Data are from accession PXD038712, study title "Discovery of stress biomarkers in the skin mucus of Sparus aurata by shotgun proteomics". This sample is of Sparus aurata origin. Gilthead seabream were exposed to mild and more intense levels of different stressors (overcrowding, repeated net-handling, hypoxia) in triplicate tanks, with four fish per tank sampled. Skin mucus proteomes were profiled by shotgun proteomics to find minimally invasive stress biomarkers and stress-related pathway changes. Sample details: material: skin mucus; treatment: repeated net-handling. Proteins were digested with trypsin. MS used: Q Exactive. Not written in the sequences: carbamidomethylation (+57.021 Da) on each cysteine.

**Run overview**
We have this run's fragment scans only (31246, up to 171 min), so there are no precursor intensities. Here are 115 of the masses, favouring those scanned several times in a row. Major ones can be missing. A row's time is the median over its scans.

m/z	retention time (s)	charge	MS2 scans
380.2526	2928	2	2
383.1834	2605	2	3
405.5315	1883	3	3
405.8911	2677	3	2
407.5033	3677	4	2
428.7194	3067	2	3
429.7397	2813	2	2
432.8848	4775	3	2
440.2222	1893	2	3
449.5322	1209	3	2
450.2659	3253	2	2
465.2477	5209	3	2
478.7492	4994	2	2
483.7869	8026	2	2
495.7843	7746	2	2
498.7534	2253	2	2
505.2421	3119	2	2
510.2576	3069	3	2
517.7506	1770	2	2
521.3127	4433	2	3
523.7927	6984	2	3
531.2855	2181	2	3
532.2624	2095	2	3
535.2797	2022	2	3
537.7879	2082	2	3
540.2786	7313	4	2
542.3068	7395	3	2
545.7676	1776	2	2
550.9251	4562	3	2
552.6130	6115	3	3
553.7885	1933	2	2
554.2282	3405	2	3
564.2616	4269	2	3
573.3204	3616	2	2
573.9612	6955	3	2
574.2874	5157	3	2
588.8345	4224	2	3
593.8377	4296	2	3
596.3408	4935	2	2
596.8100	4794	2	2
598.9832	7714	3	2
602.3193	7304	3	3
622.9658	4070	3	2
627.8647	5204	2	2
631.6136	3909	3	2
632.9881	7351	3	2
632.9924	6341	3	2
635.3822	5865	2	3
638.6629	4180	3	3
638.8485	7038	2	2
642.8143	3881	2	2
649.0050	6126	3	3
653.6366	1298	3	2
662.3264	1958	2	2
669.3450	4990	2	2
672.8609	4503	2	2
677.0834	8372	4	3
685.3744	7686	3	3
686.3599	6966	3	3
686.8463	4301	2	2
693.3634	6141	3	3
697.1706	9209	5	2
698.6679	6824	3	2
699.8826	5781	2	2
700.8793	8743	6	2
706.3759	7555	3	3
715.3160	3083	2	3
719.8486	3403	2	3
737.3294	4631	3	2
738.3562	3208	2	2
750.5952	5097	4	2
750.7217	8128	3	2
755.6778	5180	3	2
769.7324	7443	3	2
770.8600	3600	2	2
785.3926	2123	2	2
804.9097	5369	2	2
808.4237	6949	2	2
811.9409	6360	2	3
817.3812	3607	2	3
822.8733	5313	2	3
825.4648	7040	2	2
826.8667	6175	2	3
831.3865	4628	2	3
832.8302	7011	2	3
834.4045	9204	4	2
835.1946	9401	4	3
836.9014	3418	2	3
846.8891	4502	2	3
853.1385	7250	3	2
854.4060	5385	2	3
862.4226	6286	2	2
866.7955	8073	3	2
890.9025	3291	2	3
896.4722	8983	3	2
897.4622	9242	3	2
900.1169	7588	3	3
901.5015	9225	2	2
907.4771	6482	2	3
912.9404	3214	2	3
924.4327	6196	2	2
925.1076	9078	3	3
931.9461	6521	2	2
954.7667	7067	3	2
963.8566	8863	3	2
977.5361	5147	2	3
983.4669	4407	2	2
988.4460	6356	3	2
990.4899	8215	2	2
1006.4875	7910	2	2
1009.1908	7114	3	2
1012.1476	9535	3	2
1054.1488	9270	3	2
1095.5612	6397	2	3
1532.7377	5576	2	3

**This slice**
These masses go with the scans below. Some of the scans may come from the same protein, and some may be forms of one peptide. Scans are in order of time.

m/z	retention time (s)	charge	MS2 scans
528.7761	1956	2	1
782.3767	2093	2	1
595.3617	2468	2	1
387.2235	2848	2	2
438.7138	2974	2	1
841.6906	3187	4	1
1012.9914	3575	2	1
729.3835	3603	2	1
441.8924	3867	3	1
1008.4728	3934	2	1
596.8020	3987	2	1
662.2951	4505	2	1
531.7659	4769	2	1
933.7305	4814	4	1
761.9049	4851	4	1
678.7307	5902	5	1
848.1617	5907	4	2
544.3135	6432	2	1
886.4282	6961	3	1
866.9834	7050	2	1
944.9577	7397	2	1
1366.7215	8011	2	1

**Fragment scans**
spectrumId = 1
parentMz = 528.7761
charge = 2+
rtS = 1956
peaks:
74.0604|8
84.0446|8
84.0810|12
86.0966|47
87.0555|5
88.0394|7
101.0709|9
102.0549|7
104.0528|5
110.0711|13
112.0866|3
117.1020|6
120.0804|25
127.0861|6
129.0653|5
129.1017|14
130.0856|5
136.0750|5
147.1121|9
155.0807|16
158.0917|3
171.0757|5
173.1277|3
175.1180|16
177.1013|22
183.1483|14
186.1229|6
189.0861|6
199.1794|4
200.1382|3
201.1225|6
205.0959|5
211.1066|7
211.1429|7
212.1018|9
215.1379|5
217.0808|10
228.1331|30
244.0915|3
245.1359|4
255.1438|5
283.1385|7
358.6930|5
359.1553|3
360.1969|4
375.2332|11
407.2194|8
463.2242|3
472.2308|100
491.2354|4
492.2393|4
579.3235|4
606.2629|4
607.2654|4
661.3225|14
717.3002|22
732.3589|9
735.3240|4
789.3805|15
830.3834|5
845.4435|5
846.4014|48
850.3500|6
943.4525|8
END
What each peak is:
| m/z | ion |
|---|---|
| 175.1180 | y1 |
| 375.2332 | y3 |
| 661.3225 | y6 |
| 732.3589 | y7 |
| 789.3805 | y8 |
| 846.4014 | y9 |
| 943.4525 | y10 |
| 472.2308 | y10²⁺ |
| 211.1429 | b2 |
| 158.0917 | y1-NH3 |
| 463.2242 | y10-H2O²⁺ |
| 183.1483 | a2 |
| 101.0709 | int(GA-CO) |
| 127.0861 | int(PG-CO) |
| 129.0653 | int(GA) |
| 155.0807 | int(PG) |
| 173.1277 | int(SL-CO) |
| 201.1225 | int(SL) |
| 212.1018 | int(PGG) |
| 283.1385 | int(PGGA) |
| 86.0966 | immonium L/I |
| 87.0555 | immonium N |
| 88.0394 | immonium D |
| 112.0866 | immonium R-NH3 |
ID: LPGGAGNDSLR
Confidence: firm, 99%
Source protein: Ubiquitin-like domain-containing protein (A0A671UXE1)

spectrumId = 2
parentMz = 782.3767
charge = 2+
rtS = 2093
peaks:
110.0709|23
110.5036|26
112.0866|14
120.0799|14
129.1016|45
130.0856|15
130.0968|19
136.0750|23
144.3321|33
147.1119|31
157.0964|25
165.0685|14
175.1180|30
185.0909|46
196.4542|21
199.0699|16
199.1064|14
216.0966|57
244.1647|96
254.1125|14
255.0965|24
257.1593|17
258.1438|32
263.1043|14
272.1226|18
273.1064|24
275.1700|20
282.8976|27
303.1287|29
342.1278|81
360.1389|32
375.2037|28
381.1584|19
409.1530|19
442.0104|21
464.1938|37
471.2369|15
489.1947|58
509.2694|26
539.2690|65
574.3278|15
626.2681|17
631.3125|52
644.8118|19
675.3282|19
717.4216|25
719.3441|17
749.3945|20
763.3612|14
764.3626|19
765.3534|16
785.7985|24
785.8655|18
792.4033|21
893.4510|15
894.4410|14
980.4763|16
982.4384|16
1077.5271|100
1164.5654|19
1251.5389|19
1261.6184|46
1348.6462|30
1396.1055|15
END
What each peak is:
| m/z | ion |
|---|---|
| 175.1180 | y1 |
| 574.3278 | y6 |
| 792.4033 | y8 |
| 893.4510 | y9 |
| 980.4763 | y10 |
| 1077.5271 | y11 |
| 539.2690 | y11²⁺ |
| 1164.5654 | y12 |
| 1261.6184 | y13 |
| 631.3125 | y13²⁺ |
| 1348.6462 | y14 |
| 216.0966 | b2 |
| 303.1287 | b3 |
| 199.0699 | b2-NH3 |
| 254.1125 | int(SPS-H2O) |
| 272.1226 | int(SPS) |
| 112.0866 | immonium R-NH3 |
ID: SQSPSPSTSMGTAVAR
Confidence: firm, 99%
Source protein: Bromodomain PHD finger transcription factor (BPTF, A0A671TVA6)

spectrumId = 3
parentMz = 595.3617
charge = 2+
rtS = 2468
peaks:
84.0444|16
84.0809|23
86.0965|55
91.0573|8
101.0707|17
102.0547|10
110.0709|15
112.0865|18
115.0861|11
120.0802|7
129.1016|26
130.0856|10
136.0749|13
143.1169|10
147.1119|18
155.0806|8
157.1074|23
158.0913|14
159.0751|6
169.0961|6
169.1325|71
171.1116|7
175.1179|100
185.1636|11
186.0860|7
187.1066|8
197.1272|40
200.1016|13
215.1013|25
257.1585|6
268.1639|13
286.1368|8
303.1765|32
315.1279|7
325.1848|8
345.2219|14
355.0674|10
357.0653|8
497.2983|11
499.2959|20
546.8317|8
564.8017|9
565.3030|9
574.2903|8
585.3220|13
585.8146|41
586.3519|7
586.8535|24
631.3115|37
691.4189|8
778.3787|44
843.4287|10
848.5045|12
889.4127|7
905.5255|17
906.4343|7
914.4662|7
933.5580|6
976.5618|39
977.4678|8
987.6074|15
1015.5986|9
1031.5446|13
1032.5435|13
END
What each peak is:
| m/z | ion |
|---|---|
| 175.1179 | y1 |
| 499.2959 | y4 |
| 497.2983 | y9²⁺ |
| 546.8317 | y10²⁺ |
| 197.1272 | b2 |
| 268.1639 | b3 |
| 325.1848 | b4 |
| 691.4189 | b7 |
| 1015.5986 | b10 |
| 157.1074 | y1-H2O |
| 158.0913 | y1-NH3 |
| 257.1585 | y2-NH3 |
| 848.5045 | y7-NH3 |
| 905.5255 | y8-NH3 |
| 976.5618 | y9-NH3 |
| 169.1325 | a2 |
| 987.6074 | a10 |
| 586.3519 | precursor-H2O²⁺ |
| 143.1169 | int(VA-CO) |
| 155.0806 | int(GP) |
| 171.1116 | int(VA) |
| 84.0444 | immonium Q-NH3 |
| 86.0965 | immonium L/I |
| 101.0707 | immonium Q |
| 112.0865 | immonium R-NH3 |
ID: PVAGPLRPQVR
Confidence: firm, 99%
Source protein: 60S ribosomal protein L13 (RPL13, A0A671XSV9)

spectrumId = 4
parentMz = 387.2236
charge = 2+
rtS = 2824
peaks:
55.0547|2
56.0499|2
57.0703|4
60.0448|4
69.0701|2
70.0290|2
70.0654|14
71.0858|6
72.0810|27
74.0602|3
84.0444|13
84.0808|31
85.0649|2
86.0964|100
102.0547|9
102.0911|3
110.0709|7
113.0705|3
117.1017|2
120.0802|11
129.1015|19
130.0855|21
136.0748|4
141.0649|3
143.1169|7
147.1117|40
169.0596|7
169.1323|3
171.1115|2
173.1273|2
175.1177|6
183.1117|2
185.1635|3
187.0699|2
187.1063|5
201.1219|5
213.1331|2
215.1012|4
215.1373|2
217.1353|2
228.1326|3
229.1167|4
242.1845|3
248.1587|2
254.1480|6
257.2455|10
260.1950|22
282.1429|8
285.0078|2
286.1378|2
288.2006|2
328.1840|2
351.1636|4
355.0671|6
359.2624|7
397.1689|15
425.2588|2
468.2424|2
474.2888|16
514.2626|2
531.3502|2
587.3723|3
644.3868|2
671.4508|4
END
What each peak is:
| m/z | ion |
|---|---|
| 147.1117 | y1 |
| 260.1950 | y2 |
| 359.2624 | y3 |
| 474.2888 | y4 |
| 587.3723 | y5 |
| 644.3868 | y6 |
| 187.0699 | b2 |
| 129.1015 | y1-H2O |
| 130.0855 | y1-NH3 |
| 242.1845 | y2-H2O |
| 169.0596 | b2-H2O |
| 282.1429 | b3-H2O |
| 397.1689 | b4-H2O |
| 102.0547 | a1 |
| 143.1169 | int(GL-CO) |
| 171.1115 | int(GL) |
| 187.1063 | int(DV-CO) |
| 201.1219 | int(LD-CO) |
| 215.1012 | int(DV) |
| 229.1167 | int(LD) |
| 286.1378 | int(GLD) |
| 328.1840 | int(LDV) |
| 72.0810 | immonium V |
| 84.0444 | immonium E-H2O |
| 84.0808 | immonium K-NH3 |
| 86.0964 | immonium L/I |
ID: EGLDVIK
Confidence: firm, 99%
Source protein: Peptidyl-prolyl cis-trans isomerase (PPIF, A0A671XFE4)

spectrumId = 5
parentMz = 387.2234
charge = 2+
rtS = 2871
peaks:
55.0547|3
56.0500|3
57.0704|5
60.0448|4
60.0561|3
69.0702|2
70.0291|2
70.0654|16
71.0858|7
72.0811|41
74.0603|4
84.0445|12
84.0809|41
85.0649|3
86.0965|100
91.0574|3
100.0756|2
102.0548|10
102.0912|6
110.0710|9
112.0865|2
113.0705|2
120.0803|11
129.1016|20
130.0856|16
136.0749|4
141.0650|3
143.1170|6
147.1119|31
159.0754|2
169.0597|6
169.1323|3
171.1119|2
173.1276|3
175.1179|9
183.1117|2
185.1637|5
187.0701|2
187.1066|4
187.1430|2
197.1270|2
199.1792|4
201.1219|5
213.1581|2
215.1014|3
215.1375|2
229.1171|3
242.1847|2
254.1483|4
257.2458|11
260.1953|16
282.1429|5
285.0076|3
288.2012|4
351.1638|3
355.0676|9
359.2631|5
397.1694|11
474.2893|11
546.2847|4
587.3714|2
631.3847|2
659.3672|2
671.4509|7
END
Same precursor as scan 4. The peaks in common include scan 4's b2, y1, y2, y3, y4 and y5.
What each peak is:
| m/z | ion |
|---|---|
| 147.1119 | y1 |
| 260.1953 | y2 |
| 359.2631 | y3 |
| 474.2893 | y4 |
| 587.3714 | y5 |
| 187.0701 | b2 |
| 129.1016 | y1-H2O |
| 130.0856 | y1-NH3 |
| 242.1847 | y2-H2O |
| 169.0597 | b2-H2O |
| 282.1429 | b3-H2O |
| 397.1694 | b4-H2O |
| 102.0548 | a1 |
| 159.0754 | a2 |
| 143.1170 | int(GL-CO) |
| 171.1119 | int(GL) |
| 185.1637 | int(VI-CO) |
| 187.1066 | int(DV-CO) |
| 201.1219 | int(LD-CO) |
| 213.1581 | int(VI) |
| 215.1014 | int(DV) |
| 229.1171 | int(LD) |
| 72.0811 | immonium V |
| 84.0445 | immonium E-H2O |
| 84.0809 | immonium K-NH3 |
| 86.0965 | immonium L/I |
ID: EGLDVIK
Confidence: firm, 98%
Source protein: Peptidyl-prolyl cis-trans isomerase (PPIF, A0A671XFE4)

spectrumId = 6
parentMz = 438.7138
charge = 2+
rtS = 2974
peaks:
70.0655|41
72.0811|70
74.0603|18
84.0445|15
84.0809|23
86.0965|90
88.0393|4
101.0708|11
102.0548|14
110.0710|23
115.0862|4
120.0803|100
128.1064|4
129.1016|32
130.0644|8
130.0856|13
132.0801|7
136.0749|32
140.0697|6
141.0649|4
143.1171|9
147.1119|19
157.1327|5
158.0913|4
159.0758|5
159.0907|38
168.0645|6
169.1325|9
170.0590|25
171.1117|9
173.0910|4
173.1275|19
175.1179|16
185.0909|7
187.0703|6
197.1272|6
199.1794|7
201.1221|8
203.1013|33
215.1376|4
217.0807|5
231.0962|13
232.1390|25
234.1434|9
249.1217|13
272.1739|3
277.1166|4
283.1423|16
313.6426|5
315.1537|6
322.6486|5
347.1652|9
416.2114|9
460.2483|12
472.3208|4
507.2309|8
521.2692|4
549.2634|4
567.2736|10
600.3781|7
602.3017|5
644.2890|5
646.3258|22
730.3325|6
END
What each peak is:
| m/z | ion |
|---|---|
| 175.1179 | y1 |
| 232.1390 | y2 |
| 347.1652 | y3 |
| 460.2483 | y4 |
| 646.3258 | y5 |
| 231.0962 | b2 |
| 158.0913 | y1-NH3 |
| 315.1537 | y5-NH3²⁺ |
| 74.0603 | a1 |
| 203.1013 | a2 |
| 84.0445 | immonium E-H2O |
| 86.0965 | immonium L/I |
| 88.0393 | immonium D |
| 102.0548 | immonium E |
| 159.0907 | immonium W |
ID: TEWLDGR
Confidence: firm, 99%
Source protein: Peptidyl-prolyl cis-trans isomerase (PPIF, A0A671XFE4)

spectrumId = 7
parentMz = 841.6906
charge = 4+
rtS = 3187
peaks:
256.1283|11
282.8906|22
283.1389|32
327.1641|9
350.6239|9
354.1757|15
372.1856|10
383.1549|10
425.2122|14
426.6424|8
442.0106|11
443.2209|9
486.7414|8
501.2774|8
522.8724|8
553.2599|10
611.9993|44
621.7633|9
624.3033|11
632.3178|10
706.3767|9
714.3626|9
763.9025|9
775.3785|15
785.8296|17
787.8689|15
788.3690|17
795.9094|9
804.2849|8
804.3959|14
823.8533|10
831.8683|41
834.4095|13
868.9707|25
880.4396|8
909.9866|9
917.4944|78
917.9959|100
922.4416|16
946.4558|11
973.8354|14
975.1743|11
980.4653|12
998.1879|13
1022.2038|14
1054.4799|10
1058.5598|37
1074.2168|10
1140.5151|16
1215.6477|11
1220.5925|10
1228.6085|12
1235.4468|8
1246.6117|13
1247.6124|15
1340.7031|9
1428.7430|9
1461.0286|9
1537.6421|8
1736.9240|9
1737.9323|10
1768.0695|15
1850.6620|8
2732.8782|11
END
What each peak is:
| m/z | ion |
|---|---|
| 1340.7031 | y12 |
| 714.3626 | y13²⁺ |
| 763.9025 | y14²⁺ |
| 1736.9240 | y16 |
| 868.9707 | y16²⁺ |
| 917.4944 | y17²⁺ |
| 611.9993 | y17³⁺ |
| 1058.5598 | y20²⁺ |
| 1215.6477 | y24²⁺ |
| 973.8354 | y29³⁺ |
| 372.1856 | b5 |
| 443.2209 | b6 |
| 1246.6117 | b15 |
| 283.1389 | b4-H2O |
| 354.1757 | b5-H2O |
| 425.2122 | b6-H2O |
| 1228.6085 | b15-H2O |
| 804.3959 | b19-H2O²⁺ |
| 256.1283 | int(APS) |
| 327.1641 | int(AAPS) |
| 917.9959 | y17²⁺ isotope |
| 1247.6124 | b15 isotope |
| 1737.9323 | y16 isotope |
ID: AAGTAAPSPHAAATAPGQPPLVSSQANRPQQGQVK via the M+2 peak
Confidence: good, 90%
Source protein: Bromodomain PHD finger transcription factor (BPTF, A0A671TVA6)

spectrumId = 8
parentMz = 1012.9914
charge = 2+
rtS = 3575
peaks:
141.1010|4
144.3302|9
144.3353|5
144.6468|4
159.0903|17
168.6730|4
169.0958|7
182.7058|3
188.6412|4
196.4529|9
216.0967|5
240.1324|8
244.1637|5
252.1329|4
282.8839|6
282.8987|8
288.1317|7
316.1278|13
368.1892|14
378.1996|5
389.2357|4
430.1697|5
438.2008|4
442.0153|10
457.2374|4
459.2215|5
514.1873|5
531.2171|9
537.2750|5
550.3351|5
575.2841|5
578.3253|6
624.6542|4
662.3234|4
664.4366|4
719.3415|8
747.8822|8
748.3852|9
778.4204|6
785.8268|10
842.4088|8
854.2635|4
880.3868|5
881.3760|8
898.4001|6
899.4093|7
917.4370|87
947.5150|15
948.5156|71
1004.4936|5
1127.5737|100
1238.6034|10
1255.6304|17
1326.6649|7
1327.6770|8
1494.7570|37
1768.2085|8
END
What each peak is:
| m/z | ion |
|---|---|
| 575.2841 | y6 |
| 662.3234 | y7 |
| 719.3415 | y8 |
| 917.4370 | y10 |
| 459.2215 | y10²⁺ |
| 1127.5737 | y12 |
| 1255.6304 | y13 |
| 1326.6649 | y14 |
| 1494.7570 | y16 |
| 747.8822 | y16²⁺ |
| 316.1278 | b2 |
| 430.1697 | b3 |
| 531.2171 | b4 |
| 898.4001 | b8 |
| 1238.6034 | y13-NH3 |
| 514.1873 | b4-NH3 |
| 880.3868 | b8-H2O |
| 881.3760 | b8-NH3 |
| 288.1317 | a2 |
| 141.1010 | int(PA-CO) |
| 169.0958 | int(PA) |
| 216.0967 | int(NT) |
| 240.1324 | int(PAA) |
| 368.1892 | int(PAAQ) |
| 578.3253 | int(PAAQPI) |
| 159.0903 | immonium W |
| 748.3852 | y16²⁺ isotope |
| 899.4093 | b8 isotope |
| 1327.6770 | y14 isotope |
ID: WENTPAAQPIPTGSGSQAGR
Confidence: firm, 99%
Source protein: Vacuolar protein-sorting-associated protein 36 (VPS36, A0A671VRP0)

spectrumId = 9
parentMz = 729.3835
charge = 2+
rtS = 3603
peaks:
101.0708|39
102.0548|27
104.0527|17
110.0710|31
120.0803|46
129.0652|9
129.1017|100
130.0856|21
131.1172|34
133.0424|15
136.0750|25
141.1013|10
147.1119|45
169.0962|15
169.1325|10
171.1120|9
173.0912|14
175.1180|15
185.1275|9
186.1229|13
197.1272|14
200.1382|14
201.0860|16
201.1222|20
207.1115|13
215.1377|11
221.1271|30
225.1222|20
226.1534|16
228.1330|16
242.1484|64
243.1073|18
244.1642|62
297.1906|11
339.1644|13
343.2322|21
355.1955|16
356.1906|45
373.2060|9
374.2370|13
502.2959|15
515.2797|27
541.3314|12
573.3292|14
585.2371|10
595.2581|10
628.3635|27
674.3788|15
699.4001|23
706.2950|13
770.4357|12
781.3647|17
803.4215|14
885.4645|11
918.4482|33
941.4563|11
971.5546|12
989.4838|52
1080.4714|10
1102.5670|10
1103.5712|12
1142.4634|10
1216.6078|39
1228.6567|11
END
What each peak is:
| m/z | ion |
|---|---|
| 147.1119 | y1 |
| 374.2370 | y3 |
| 502.2959 | y4 |
| 573.3292 | y5 |
| 674.3788 | y6 |
| 803.4215 | y7 |
| 918.4482 | y8 |
| 989.4838 | y9 |
| 1102.5670 | y10 |
| 1216.6078 | y11 |
| 242.1484 | b2 |
| 356.1906 | b3 |
| 129.1017 | y1-H2O |
| 130.0856 | y1-NH3 |
| 225.1222 | b2-NH3 |
| 339.1644 | b3-NH3 |
| 101.0708 | immonium Q |
| 102.0548 | immonium E |
| 1103.5712 | y10 isotope |
ID: IQNLADETAQNLK
Confidence: firm, 99%
Source protein: Exocyst complex component 8 (EXOC8, A0A671VPW5)
Apparently also in the isolation window: KPAPEEEMDDCDAALAAEPK/3 at m/z 729.66, with b2 226.1534, y2 244.1642, b3 297.1906, y3 373.2060, y5 515.2797, y6 628.3635, y7 699.4001, y8 770.4357, b7 781.3647, y9 885.4645, b10 1142.4634

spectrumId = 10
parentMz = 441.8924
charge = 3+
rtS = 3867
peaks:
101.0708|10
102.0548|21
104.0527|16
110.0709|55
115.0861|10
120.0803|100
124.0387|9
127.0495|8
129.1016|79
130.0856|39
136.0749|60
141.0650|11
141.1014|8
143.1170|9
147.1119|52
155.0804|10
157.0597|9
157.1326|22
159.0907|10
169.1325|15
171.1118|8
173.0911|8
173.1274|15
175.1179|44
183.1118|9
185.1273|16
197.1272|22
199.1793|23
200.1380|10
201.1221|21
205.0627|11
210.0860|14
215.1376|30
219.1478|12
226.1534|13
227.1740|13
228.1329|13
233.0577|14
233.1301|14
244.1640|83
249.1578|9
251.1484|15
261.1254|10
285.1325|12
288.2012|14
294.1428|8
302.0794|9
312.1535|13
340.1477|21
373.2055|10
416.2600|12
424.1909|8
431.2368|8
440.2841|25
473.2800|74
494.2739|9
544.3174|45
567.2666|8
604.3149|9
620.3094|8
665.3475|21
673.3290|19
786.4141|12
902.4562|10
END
What each peak is:
| m/z | ion |
|---|---|
| 147.1119 | y1 |
| 431.2368 | y3 |
| 665.3475 | y5 |
| 129.1016 | y1-H2O |
| 130.0856 | y1-NH3 |
| 302.0794 | b3-NH3 |
| 104.0527 | immonium M |
| 110.0709 | immonium H |
| 120.0803 | immonium F |
ID: NGM[+15.9949]ILNPHFHK
Confidence: tentative, 60%
Lower-ranked matches: TVFGDMSTPAGLK, speculative, 5%; something else, speculative, 35%
More than one sequence is compatible with the scan.
Source protein: 60S ribosomal protein L13 (RPL13, A0A671XSV9), if the peptide is right

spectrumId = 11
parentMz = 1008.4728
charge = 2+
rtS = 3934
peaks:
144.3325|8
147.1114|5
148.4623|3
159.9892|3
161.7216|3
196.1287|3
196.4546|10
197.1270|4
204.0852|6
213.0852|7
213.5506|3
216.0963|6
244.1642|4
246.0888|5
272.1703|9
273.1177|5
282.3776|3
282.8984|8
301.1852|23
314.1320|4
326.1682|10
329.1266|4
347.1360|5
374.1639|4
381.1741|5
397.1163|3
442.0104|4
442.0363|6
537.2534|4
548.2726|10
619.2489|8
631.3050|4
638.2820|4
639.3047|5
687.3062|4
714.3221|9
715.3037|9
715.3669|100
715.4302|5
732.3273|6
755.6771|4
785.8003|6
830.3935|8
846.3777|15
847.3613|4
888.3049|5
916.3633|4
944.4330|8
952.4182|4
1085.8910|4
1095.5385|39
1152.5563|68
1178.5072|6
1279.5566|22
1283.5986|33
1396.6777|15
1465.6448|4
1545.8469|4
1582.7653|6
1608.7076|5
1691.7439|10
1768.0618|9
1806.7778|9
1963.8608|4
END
What each peak is:
| m/z | ion |
|---|---|
| 272.1703 | y2 |
| 715.3669 | y7 |
| 830.3935 | y8 |
| 1095.5385 | y11 |
| 548.2726 | y11²⁺ |
| 1152.5563 | y12 |
| 1283.5986 | y13 |
| 1396.6777 | y14 |
| 246.0888 | b2 |
| 347.1360 | b3 |
| 619.2489 | b6 |
| 732.3273 | b7 |
| 329.1266 | b3-H2O |
| 714.3221 | b7-H2O |
| 715.3037 | b7-NH3 |
| 213.0852 | int(DP) |
| 216.0963 | int(NT) |
| 273.1177 | int(SGQ) |
| 374.1639 | int(TSGQ) |
| 381.1741 | int(PPAD) |
ID: MNTSGQLMGPPADPSTSAPR via the M+1 peak
Confidence: good, 90%
Source protein: DNA ligase (LIG3, A0A671V693)

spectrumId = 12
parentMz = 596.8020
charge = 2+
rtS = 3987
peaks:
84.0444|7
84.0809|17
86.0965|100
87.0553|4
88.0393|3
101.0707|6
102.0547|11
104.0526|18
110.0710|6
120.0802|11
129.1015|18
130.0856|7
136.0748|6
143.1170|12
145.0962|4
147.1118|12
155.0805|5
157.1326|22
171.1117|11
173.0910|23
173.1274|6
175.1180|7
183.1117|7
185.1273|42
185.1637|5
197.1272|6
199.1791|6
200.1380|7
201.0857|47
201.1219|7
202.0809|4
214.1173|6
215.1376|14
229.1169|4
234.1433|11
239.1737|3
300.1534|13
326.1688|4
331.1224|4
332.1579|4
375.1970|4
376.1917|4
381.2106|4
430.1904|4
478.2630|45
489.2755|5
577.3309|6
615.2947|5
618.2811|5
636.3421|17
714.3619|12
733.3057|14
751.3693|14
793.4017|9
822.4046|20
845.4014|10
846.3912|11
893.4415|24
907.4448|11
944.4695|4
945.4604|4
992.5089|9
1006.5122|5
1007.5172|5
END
What each peak is:
| m/z | ion |
|---|---|
| 175.1180 | y1 |
| 376.1917 | y3 |
| 489.2755 | y4 |
| 636.3421 | y5 |
| 751.3693 | y6 |
| 822.4046 | y7 |
| 893.4415 | y8 |
| 992.5089 | y9 |
| 201.0857 | b2 |
| 300.1534 | b3 |
| 173.0910 | a2 |
| 84.0444 | immonium E-H2O |
| 86.0965 | immonium L/I |
| 87.0553 | immonium N |
| 88.0393 | immonium D |
| 102.0547 | immonium E |
| 120.0802 | immonium F |
ID: AEVAADFINSR
Confidence: firm, 99%
Source protein: NEDD8-activating enzyme E1 catalytic subunit (UBA3, A0A671UFP8)
Apparently also in the isolation window: KIEEDVMVLDDQNNK/3 at m/z 597.29, with y1 147.1118, y3 375.1970, b5 615.2947, y5 618.2811, b6 714.3619, y6 733.3057, b7 845.4014, y7 846.3912, b8 944.4695, y8 945.4604

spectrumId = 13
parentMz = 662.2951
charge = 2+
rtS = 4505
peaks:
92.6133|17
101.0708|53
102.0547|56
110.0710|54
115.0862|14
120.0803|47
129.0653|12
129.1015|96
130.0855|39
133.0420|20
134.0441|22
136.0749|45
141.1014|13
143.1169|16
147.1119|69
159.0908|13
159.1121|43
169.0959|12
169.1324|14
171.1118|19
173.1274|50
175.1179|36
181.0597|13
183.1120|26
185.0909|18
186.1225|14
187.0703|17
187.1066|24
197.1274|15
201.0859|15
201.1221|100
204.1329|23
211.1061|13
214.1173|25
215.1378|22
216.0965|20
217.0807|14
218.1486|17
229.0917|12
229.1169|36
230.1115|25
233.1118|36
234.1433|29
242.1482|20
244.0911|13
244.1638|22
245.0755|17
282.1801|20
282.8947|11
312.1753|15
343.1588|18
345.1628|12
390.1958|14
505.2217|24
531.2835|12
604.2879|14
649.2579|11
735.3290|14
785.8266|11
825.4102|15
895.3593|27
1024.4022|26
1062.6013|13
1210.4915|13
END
What each peak is:
| m/z | ion |
|---|---|
| 147.1119 | y1 |
| 204.1329 | y2 |
| 390.1958 | y4 |
| 505.2217 | y5 |
| 604.2879 | y6 |
| 735.3290 | y7 |
| 895.3593 | y8 |
| 1024.4022 | y9 |
| 1210.4915 | y11 |
| 201.1221 | b2 |
| 129.1015 | y1-H2O |
| 130.0855 | y1-NH3 |
| 186.1225 | y2-H2O |
| 187.1066 | y2-NH3 |
| 183.1120 | b2-H2O |
| 282.1801 | b3-H2O |
| 173.1274 | a2 |
| 244.0911 | int(ADG) |
| 102.0547 | immonium E |
| 133.0420 | immonium C(cam) |
ID: LSVECMVDADGK
Confidence: good, 90%
Source protein: Isoleucine--tRNA ligase, mitochondrial (IARS2, A0A671VXN5)

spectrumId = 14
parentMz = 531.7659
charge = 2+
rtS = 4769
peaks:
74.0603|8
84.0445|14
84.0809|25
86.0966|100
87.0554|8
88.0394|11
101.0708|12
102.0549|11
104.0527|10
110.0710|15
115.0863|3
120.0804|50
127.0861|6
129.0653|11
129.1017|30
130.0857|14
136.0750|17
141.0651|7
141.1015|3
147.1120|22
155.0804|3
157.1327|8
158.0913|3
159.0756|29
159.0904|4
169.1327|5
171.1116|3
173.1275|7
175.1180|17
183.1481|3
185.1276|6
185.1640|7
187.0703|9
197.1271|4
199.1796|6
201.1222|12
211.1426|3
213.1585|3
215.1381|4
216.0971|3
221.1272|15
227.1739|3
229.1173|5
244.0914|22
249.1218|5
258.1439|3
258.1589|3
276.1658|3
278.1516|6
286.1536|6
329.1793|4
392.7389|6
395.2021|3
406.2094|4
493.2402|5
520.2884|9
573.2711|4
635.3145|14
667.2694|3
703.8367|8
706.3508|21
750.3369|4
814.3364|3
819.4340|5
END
What each peak is:
| m/z | ion |
|---|---|
| 175.1180 | y1 |
| 276.1658 | y2 |
| 520.2884 | y4 |
| 635.3145 | y5 |
| 706.3508 | y6 |
| 819.4340 | y7 |
| 129.0653 | b2 |
| 244.0914 | b3 |
| 158.0913 | y1-NH3 |
| 101.0708 | a2 |
| 216.0971 | a3 |
| 74.0603 | immonium T |
| 86.0966 | immonium L/I |
| 88.0394 | immonium D |
| 104.0527 | immonium M |
ID: AGDLADMITR
Confidence: firm, 99%
Source protein: DNA ligase (LIG3, A0A671V693)

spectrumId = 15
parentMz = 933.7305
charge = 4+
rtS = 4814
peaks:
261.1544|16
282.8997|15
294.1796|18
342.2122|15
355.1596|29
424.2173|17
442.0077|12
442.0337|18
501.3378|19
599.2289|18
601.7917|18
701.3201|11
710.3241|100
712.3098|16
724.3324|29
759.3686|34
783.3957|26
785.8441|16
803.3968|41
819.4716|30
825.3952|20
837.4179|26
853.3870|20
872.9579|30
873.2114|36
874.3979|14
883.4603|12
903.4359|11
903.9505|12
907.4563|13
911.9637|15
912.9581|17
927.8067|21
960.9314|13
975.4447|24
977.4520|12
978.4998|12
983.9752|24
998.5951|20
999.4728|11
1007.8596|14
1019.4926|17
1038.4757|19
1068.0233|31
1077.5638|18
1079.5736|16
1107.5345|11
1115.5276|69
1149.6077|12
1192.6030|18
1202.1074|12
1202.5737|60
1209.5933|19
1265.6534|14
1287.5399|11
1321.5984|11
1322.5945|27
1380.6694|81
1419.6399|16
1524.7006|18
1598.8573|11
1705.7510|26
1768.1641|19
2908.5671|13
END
What each peak is:
| m/z | ion |
|---|---|
| 261.1544 | y2 |
| 424.2173 | y3 |
| 803.3968 | y7 |
| 1202.5737 | y11 |
| 601.7917 | y11²⁺ |
| 983.9752 | y18²⁺ |
| 1019.4926 | y19²⁺ |
| 1068.0233 | y20²⁺ |
| 599.2289 | b5 |
| 712.3098 | b6 |
| 825.3952 | b7 |
| 1149.6077 | b10 |
| 1265.6534 | b23²⁺ |
| 1192.6030 | b22-H2O²⁺ |
| 294.1796 | int(PVP) |
| 355.1596 | int(EPQ) |
ID: DEPQEIIKPVPITHPAPSSTYTKPSSQPNPAYNK
Confidence: good, 90%
Source protein: PDZ and LIM domain 5b (PDLIM5, A0A671XU18)

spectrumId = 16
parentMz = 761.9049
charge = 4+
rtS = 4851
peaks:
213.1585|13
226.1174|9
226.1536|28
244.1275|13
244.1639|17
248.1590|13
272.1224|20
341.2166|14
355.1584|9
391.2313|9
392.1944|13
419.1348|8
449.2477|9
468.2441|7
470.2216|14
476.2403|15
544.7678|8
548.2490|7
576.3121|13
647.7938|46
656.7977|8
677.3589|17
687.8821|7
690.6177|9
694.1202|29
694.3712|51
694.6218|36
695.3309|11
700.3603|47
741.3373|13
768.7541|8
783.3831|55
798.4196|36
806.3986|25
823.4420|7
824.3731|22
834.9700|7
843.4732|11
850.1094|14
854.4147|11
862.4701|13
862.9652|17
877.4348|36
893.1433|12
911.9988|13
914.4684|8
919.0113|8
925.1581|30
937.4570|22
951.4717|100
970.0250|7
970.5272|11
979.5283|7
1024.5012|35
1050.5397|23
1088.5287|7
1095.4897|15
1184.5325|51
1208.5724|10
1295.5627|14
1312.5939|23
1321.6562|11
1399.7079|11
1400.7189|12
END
What each peak is:
| m/z | ion |
|---|---|
| 248.1590 | y2 |
| 783.3831 | y7 |
| 392.1944 | y7²⁺ |
| 854.4147 | y8 |
| 951.4717 | y9 |
| 476.2403 | y9²⁺ |
| 1088.5287 | y10 |
| 544.7678 | y10²⁺ |
| 1399.7079 | y13 |
| 700.3603 | y13²⁺ |
| 798.4196 | y15²⁺ |
| 862.4701 | y16²⁺ |
| 919.0113 | y17²⁺ |
| 768.7541 | y21³⁺ |
| 850.1094 | y23³⁺ |
| 925.1581 | y25³⁺ |
| 694.1202 | y25⁴⁺ |
| 272.1224 | b3 |
| 741.3373 | b7 |
| 1095.4897 | b10 |
| 548.2490 | b10²⁺ |
| 1208.5724 | b11 |
| 1321.6562 | b12 |
| 823.4420 | b15²⁺ |
| 862.9652 | b16-H2O²⁺ |
| 970.0250 | b18-H2O²⁺ |
| 244.1275 | a3 |
| 226.1174 | int(PQ) |
| 226.1536 | int(PK) |
| 355.1584 | int(EPQ) |
| 449.2477 | int(PITH) |
| 468.2441 | int(PQEI) |
| 470.2216 | int(PKDE) |
| 695.3309 | int(PKDEPQ) |
| 694.3712 | y25⁴⁺ isotope |
| 694.6218 | y25⁴⁺ 2nd isotope |
| 970.5272 | b18-H2O²⁺ isotope |
| 1400.7189 | y13 isotope |
ID: DGVPKDEPQEIIKPVPITHPAPSSTYTK
Confidence: good, 90%
Source protein: PDZ and LIM domain 5b (PDLIM5, A0A671XU18)

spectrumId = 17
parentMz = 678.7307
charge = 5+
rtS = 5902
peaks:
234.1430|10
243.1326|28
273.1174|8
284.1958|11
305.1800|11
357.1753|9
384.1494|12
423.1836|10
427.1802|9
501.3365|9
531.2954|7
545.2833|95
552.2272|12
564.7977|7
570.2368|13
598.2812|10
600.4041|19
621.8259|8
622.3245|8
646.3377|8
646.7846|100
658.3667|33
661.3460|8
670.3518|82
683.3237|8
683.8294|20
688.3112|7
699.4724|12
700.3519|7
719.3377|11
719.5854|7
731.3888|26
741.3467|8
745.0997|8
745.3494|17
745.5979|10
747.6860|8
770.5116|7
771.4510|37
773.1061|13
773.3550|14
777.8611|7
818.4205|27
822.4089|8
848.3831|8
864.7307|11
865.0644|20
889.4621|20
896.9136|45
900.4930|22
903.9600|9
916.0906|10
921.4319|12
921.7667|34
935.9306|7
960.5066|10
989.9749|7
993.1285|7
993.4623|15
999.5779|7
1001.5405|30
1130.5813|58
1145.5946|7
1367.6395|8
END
What each peak is:
| m/z | ion |
|---|---|
| 234.1430 | y2 |
| 305.1800 | y3 |
| 731.3888 | y7 |
| 818.4205 | y8 |
| 889.4621 | y9 |
| 683.8294 | y13²⁺ |
| 848.3831 | y16²⁺ |
| 896.9136 | y17²⁺ |
| 598.2812 | y17³⁺ |
| 864.7307 | y24³⁺ |
| 921.4319 | y26³⁺ |
| 993.1285 | y28³⁺ |
| 284.1958 | b3 |
| 865.0644 | y24³⁺ isotope |
| 921.7667 | y26³⁺ isotope |
| 993.4623 | y28³⁺ isotope |
ID: GLLESQGLSEHFNGKPAEEPENHASPLSEASK
Confidence: good, 90%
Source protein: PDZ and LIM domain 5b (PDLIM5, A0A671XU18)
Apparently also in the isolation window: QVETELLPCLR/2 at m/z 679.36, with b3 357.1753, y4 545.2833, y5 658.3667, b6 700.3519, y6 771.4510, y7 900.4930, y8 1001.5405, y9 1130.5813

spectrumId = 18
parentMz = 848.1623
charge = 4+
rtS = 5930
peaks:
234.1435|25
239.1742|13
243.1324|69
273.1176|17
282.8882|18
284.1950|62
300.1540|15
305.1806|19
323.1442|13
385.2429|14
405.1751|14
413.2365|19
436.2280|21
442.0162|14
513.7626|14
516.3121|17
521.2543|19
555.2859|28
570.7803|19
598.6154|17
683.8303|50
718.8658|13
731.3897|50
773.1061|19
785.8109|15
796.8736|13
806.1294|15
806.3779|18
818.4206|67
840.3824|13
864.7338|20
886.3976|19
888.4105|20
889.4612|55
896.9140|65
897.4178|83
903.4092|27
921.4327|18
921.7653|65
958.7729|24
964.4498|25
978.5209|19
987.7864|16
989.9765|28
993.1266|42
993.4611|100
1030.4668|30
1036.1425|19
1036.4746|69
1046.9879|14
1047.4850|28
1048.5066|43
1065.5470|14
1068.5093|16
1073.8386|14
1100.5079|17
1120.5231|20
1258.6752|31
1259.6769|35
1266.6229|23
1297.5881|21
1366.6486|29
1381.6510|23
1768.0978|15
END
Same neutral mass as scan 17, in a different charge state and at about the same time. Shared peaks include scan 17's y7, y8, y9, y13²⁺, y17²⁺, y24³⁺, y26³⁺ and y28³⁺.
What each peak is:
| m/z | ion |
|---|---|
| 234.1435 | y2 |
| 305.1806 | y3 |
| 521.2543 | y5 |
| 731.3897 | y7 |
| 818.4206 | y8 |
| 889.4612 | y9 |
| 513.7626 | y10²⁺ |
| 570.7803 | y11²⁺ |
| 1366.6486 | y13 |
| 683.8303 | y13²⁺ |
| 896.9140 | y17²⁺ |
| 864.7338 | y24³⁺ |
| 1381.6510 | y26²⁺ |
| 921.4327 | y26³⁺ |
| 993.1266 | y28³⁺ |
| 1036.1425 | y29³⁺ |
| 1073.8386 | y30³⁺ |
| 284.1950 | b3 |
| 413.2365 | b4 |
| 436.2280 | y9-H2O²⁺ |
| 888.4105 | y17-NH3²⁺ |
| 385.2429 | a4 |
| 273.1176 | int(SQG) |
| 323.1442 | int(NHA) |
| 897.4178 | y17²⁺ isotope |
| 993.4611 | y28³⁺ isotope |
ID: GLLESQGLSEHFNGKPAEEPENHASPLSEASK
Confidence: good, 90%
Source protein: PDZ and LIM domain 5b (PDLIM5, A0A671XU18)
Apparently also in the isolation window: ADQDSNSDSFIEVIR/2 at m/z 848.40, with y4 516.3121, y8 978.5209, y9 1065.5470, y11 1266.6229

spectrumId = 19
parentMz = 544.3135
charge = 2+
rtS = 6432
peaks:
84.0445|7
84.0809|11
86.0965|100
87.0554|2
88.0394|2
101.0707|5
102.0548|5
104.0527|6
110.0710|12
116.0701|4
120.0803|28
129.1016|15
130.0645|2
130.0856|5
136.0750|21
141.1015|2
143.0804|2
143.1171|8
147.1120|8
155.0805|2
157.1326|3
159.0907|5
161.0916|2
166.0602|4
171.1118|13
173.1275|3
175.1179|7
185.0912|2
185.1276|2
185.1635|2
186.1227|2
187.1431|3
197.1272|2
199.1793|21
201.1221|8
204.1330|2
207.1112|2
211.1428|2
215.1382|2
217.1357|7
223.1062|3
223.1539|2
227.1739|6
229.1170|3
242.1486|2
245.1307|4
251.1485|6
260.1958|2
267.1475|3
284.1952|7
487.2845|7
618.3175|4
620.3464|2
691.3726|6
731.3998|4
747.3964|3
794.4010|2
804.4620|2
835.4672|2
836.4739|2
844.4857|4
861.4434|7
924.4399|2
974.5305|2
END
What each peak is:
| m/z | ion |
|---|---|
| 147.1120 | y1 |
| 260.1958 | y2 |
| 861.4434 | y8 |
| 974.5305 | y9 |
| 227.1739 | b2 |
| 284.1952 | b3 |
| 129.1016 | y1-H2O |
| 130.0856 | y1-NH3 |
| 199.1793 | a2 |
| 84.0445 | immonium E-H2O |
| 84.0809 | immonium K-NH3 |
| 86.0965 | immonium L/I |
| 87.0554 | immonium N |
| 102.0548 | immonium E |
| 104.0527 | immonium M |
ID: ILGEVMNALK
Confidence: firm, 98%
Source protein: PDZ and LIM domain 5b (PDLIM5, A0A671XU18)

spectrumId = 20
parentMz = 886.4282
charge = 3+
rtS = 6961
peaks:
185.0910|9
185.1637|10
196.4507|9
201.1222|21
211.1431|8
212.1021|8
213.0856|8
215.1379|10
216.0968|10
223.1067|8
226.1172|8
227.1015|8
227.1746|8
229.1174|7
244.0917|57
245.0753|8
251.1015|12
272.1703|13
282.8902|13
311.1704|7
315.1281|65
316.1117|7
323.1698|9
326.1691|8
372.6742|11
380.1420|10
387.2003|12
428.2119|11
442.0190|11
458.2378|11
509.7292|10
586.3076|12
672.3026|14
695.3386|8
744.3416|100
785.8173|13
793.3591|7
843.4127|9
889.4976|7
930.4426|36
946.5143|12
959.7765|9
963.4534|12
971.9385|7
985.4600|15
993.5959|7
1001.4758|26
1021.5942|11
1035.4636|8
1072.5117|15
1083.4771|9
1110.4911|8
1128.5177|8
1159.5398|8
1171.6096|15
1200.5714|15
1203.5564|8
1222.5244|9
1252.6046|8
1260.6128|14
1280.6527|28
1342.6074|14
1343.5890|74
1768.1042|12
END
What each peak is:
| m/z | ion |
|---|---|
| 272.1703 | y2 |
| 744.3416 | y7 |
| 372.6742 | y7²⁺ |
| 843.4127 | y8 |
| 930.4426 | y9 |
| 1001.4758 | y10 |
| 1072.5117 | y11 |
| 1200.5714 | y13 |
| 201.1222 | b2 |
| 387.2003 | b3 |
| 458.2378 | b4 |
ID: SLWAQGPSVSSEDLGAAASVPACSGPR
Confidence: good, 90%
Source protein: TNF receptor-associated factor (TRAF6, A0A671YB86)

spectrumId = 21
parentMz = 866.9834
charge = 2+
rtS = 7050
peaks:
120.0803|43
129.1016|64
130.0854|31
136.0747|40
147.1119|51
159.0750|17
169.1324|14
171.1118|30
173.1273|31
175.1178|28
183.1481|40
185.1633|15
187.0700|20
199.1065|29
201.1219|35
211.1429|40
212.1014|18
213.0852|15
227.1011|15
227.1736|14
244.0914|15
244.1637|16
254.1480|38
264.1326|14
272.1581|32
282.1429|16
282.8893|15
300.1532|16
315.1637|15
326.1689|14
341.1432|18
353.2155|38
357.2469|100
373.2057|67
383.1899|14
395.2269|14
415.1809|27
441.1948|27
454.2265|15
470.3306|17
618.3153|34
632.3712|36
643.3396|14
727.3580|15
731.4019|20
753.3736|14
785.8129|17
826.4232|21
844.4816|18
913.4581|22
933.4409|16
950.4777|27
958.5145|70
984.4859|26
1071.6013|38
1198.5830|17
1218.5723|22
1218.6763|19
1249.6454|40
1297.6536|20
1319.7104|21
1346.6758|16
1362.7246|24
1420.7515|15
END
What each peak is:
| m/z | ion |
|---|---|
| 147.1119 | y1 |
| 618.3153 | y6 |
| 731.4019 | y7 |
| 844.4816 | y8 |
| 1249.6454 | y12 |
| 1362.7246 | y13 |
| 171.1118 | b2 |
| 272.1581 | b3 |
| 129.1016 | y1-H2O |
| 130.0854 | y1-NH3 |
| 315.1637 | y3-NH3 |
| 254.1480 | b3-H2O |
| 353.2155 | b4-H2O |
| 244.1637 | a3 |
| 136.0747 | immonium Y |
ID: GLTVLGGQYLLSAQQGK
Confidence: firm, 99%
Source protein: WD repeat-containing protein 18 (WDR18, A0A671U2A9)
Apparently also in the isolation window: LPTTTFIGGSESALPLK/2 at m/z 866.48, with b2 211.1429, y3 357.2469, y4 470.3306, y10 958.5145, y11 1071.6013, y13 1319.7104, y14 1420.7515

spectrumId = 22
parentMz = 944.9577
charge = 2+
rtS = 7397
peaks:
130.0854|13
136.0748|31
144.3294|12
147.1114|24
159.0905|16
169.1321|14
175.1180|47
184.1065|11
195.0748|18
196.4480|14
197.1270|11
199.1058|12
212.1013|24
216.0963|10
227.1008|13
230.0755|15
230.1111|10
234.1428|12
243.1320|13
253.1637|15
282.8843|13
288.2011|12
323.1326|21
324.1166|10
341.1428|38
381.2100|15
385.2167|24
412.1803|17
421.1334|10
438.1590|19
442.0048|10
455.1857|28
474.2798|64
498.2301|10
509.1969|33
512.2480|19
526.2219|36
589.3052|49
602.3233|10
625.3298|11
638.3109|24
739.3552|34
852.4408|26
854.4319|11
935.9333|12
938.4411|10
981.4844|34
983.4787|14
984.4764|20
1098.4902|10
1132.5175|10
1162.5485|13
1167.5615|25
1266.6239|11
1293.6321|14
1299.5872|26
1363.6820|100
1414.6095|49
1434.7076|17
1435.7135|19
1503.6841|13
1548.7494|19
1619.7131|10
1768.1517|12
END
What each peak is:
| m/z | ion |
|---|---|
| 147.1114 | y1 |
| 234.1428 | y2 |
| 381.2100 | y3 |
| 638.3109 | y6 |
| 739.3552 | y7 |
| 852.4408 | y8 |
| 981.4844 | y9 |
| 1167.5615 | y10 |
| 1266.6239 | y11 |
| 1363.6820 | y12 |
| 1434.7076 | y13 |
| 1548.7494 | y14 |
| 212.1013 | b2 |
| 341.1428 | b3 |
| 455.1857 | b4 |
| 526.2219 | b5 |
| 130.0854 | y1-NH3 |
| 195.0748 | b2-NH3 |
| 323.1326 | b3-H2O |
| 324.1166 | b3-NH3 |
| 438.1590 | b4-NH3 |
| 509.1969 | b5-NH3 |
| 184.1065 | a2 |
| 498.2301 | a5 |
| 169.1321 | int(PV-CO) |
| 197.1270 | int(PV) |
| 199.1058 | int(PE-CO) |
| 227.1008 | int(PE) |
| 230.1111 | int(TGA) |
| 243.1320 | int(EI) |
| 412.1803 | int(PENA) |
| 512.2480 | int(PVWE) |
| 625.3298 | int(PVWEI) |
| 159.0905 | immonium W |
| 1435.7135 | y13 isotope |
ID: NPENAPVWEITGAEFSK
Confidence: firm, 99%
Source protein: DNA ligase (LIG3, A0A671V693)

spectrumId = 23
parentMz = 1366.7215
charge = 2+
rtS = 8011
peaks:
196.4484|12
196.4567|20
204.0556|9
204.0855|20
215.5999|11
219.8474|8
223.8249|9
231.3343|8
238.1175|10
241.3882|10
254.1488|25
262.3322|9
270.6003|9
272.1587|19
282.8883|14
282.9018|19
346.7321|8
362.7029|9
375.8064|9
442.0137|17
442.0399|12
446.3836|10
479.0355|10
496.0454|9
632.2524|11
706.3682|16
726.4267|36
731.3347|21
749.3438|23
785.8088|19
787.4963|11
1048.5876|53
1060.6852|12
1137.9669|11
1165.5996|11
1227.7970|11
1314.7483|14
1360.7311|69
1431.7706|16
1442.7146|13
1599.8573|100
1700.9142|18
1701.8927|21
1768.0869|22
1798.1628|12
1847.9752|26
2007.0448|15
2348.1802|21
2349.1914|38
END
What each peak is:
| m/z | ion |
|---|---|
| 726.4267 | y6 |
| 1048.5876 | y9 |
| 1360.7311 | y12 |
| 1431.7706 | y13 |
| 1599.8573 | y15 |
| 1700.9142 | y16 |
| 1847.9752 | y17 |
| 272.1587 | b3 |
| 2348.1802 | b24 |
| 1165.5996 | y23-H2O²⁺ |
| 254.1488 | b3-H2O |
| 2349.1914 | b24 isotope |
ID: VATIPSASSAFTPAAPSQPPQPPFPLR
Confidence: good, 90%
Source protein: PDZ and LIM domain 5b (PDLIM5, A0A671XU18)

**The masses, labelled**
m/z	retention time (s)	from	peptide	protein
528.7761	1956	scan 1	LPGGAGNDSLR	Ubiquitin-like domain-containing protein (A0A671UXE1)
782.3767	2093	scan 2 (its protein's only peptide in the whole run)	SQSPSPSTSMGTAVAR	BPTF (rests on one peptide)
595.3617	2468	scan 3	PVAGPLRPQVR	RPL13
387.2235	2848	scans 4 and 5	EGLDVIK	PPIF
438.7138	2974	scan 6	TEWLDGR	PPIF
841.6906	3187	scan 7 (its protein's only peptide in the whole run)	AAGTAAPSPHAAATAPGQPPLVSSQANRPQQGQVK via the M+2 peak	BPTF (rests on one peptide)
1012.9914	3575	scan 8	WENTPAAQPIPTGSGSQAGR	VPS36
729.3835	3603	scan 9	IQNLADETAQNLK	EXOC8
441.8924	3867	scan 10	NGM[+15.9949]ILNPHFHK (uncertain)	RPL13, if the peptide is right
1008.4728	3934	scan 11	MNTSGQLMGPPADPSTSAPR via the M+1 peak	LIG3
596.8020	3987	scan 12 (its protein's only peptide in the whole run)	AEVAADFINSR	UBA3 (rests on one peptide)
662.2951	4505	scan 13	LSVECMVDADGK	IARS2
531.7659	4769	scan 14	AGDLADMITR	LIG3
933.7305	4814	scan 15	DEPQEIIKPVPITHPAPSSTYTKPSSQPNPAYNK	PDLIM5
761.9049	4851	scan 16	DGVPKDEPQEIIKPVPITHPAPSSTYTK	PDLIM5
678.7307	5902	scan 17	GLLESQGLSEHFNGKPAEEPENHASPLSEASK	PDLIM5
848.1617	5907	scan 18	GLLESQGLSEHFNGKPAEEPENHASPLSEASK	PDLIM5
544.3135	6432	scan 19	ILGEVMNALK	PDLIM5
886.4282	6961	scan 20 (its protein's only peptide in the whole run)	SLWAQGPSVSSEDLGAAASVPACSGPR	TRAF6 (rests on one peptide)
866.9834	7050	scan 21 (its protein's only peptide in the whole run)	GLTVLGGQYLLSAQQGK	WDR18 (rests on one peptide)
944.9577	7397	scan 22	NPENAPVWEITGAEFSK	LIG3
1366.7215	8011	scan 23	VATIPSASSAFTPAAPSQPPQPPFPLR	PDLIM5

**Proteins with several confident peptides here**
- Scans 2 and 7: 2 peptides of Bromodomain PHD finger transcription factor (BPTF, A0A671TVA6). These scans cover residues 1921-1936 and 1975-2009 of its 3319 residues.
- Scans 4, 5 and 6: 2 peptides of Peptidyl-prolyl cis-trans isomerase (PPIF, A0A671XFE4). These scans cover residues 147-153 and 162-168 of its 193 residues.
- Scans 11, 14 and 22: 3 peptides of DNA ligase (LIG3, A0A671V693). These scans cover residues 185-204, 626-635 and 762-778 of its 994 residues.
- Scans 15, 16, 17, 18, 19 and 23: 5 peptides of PDZ and LIM domain 5b (PDLIM5, A0A671XU18). These scans cover residues 91-129, 152-178, 254-285 and 501-510 of its 628 residues.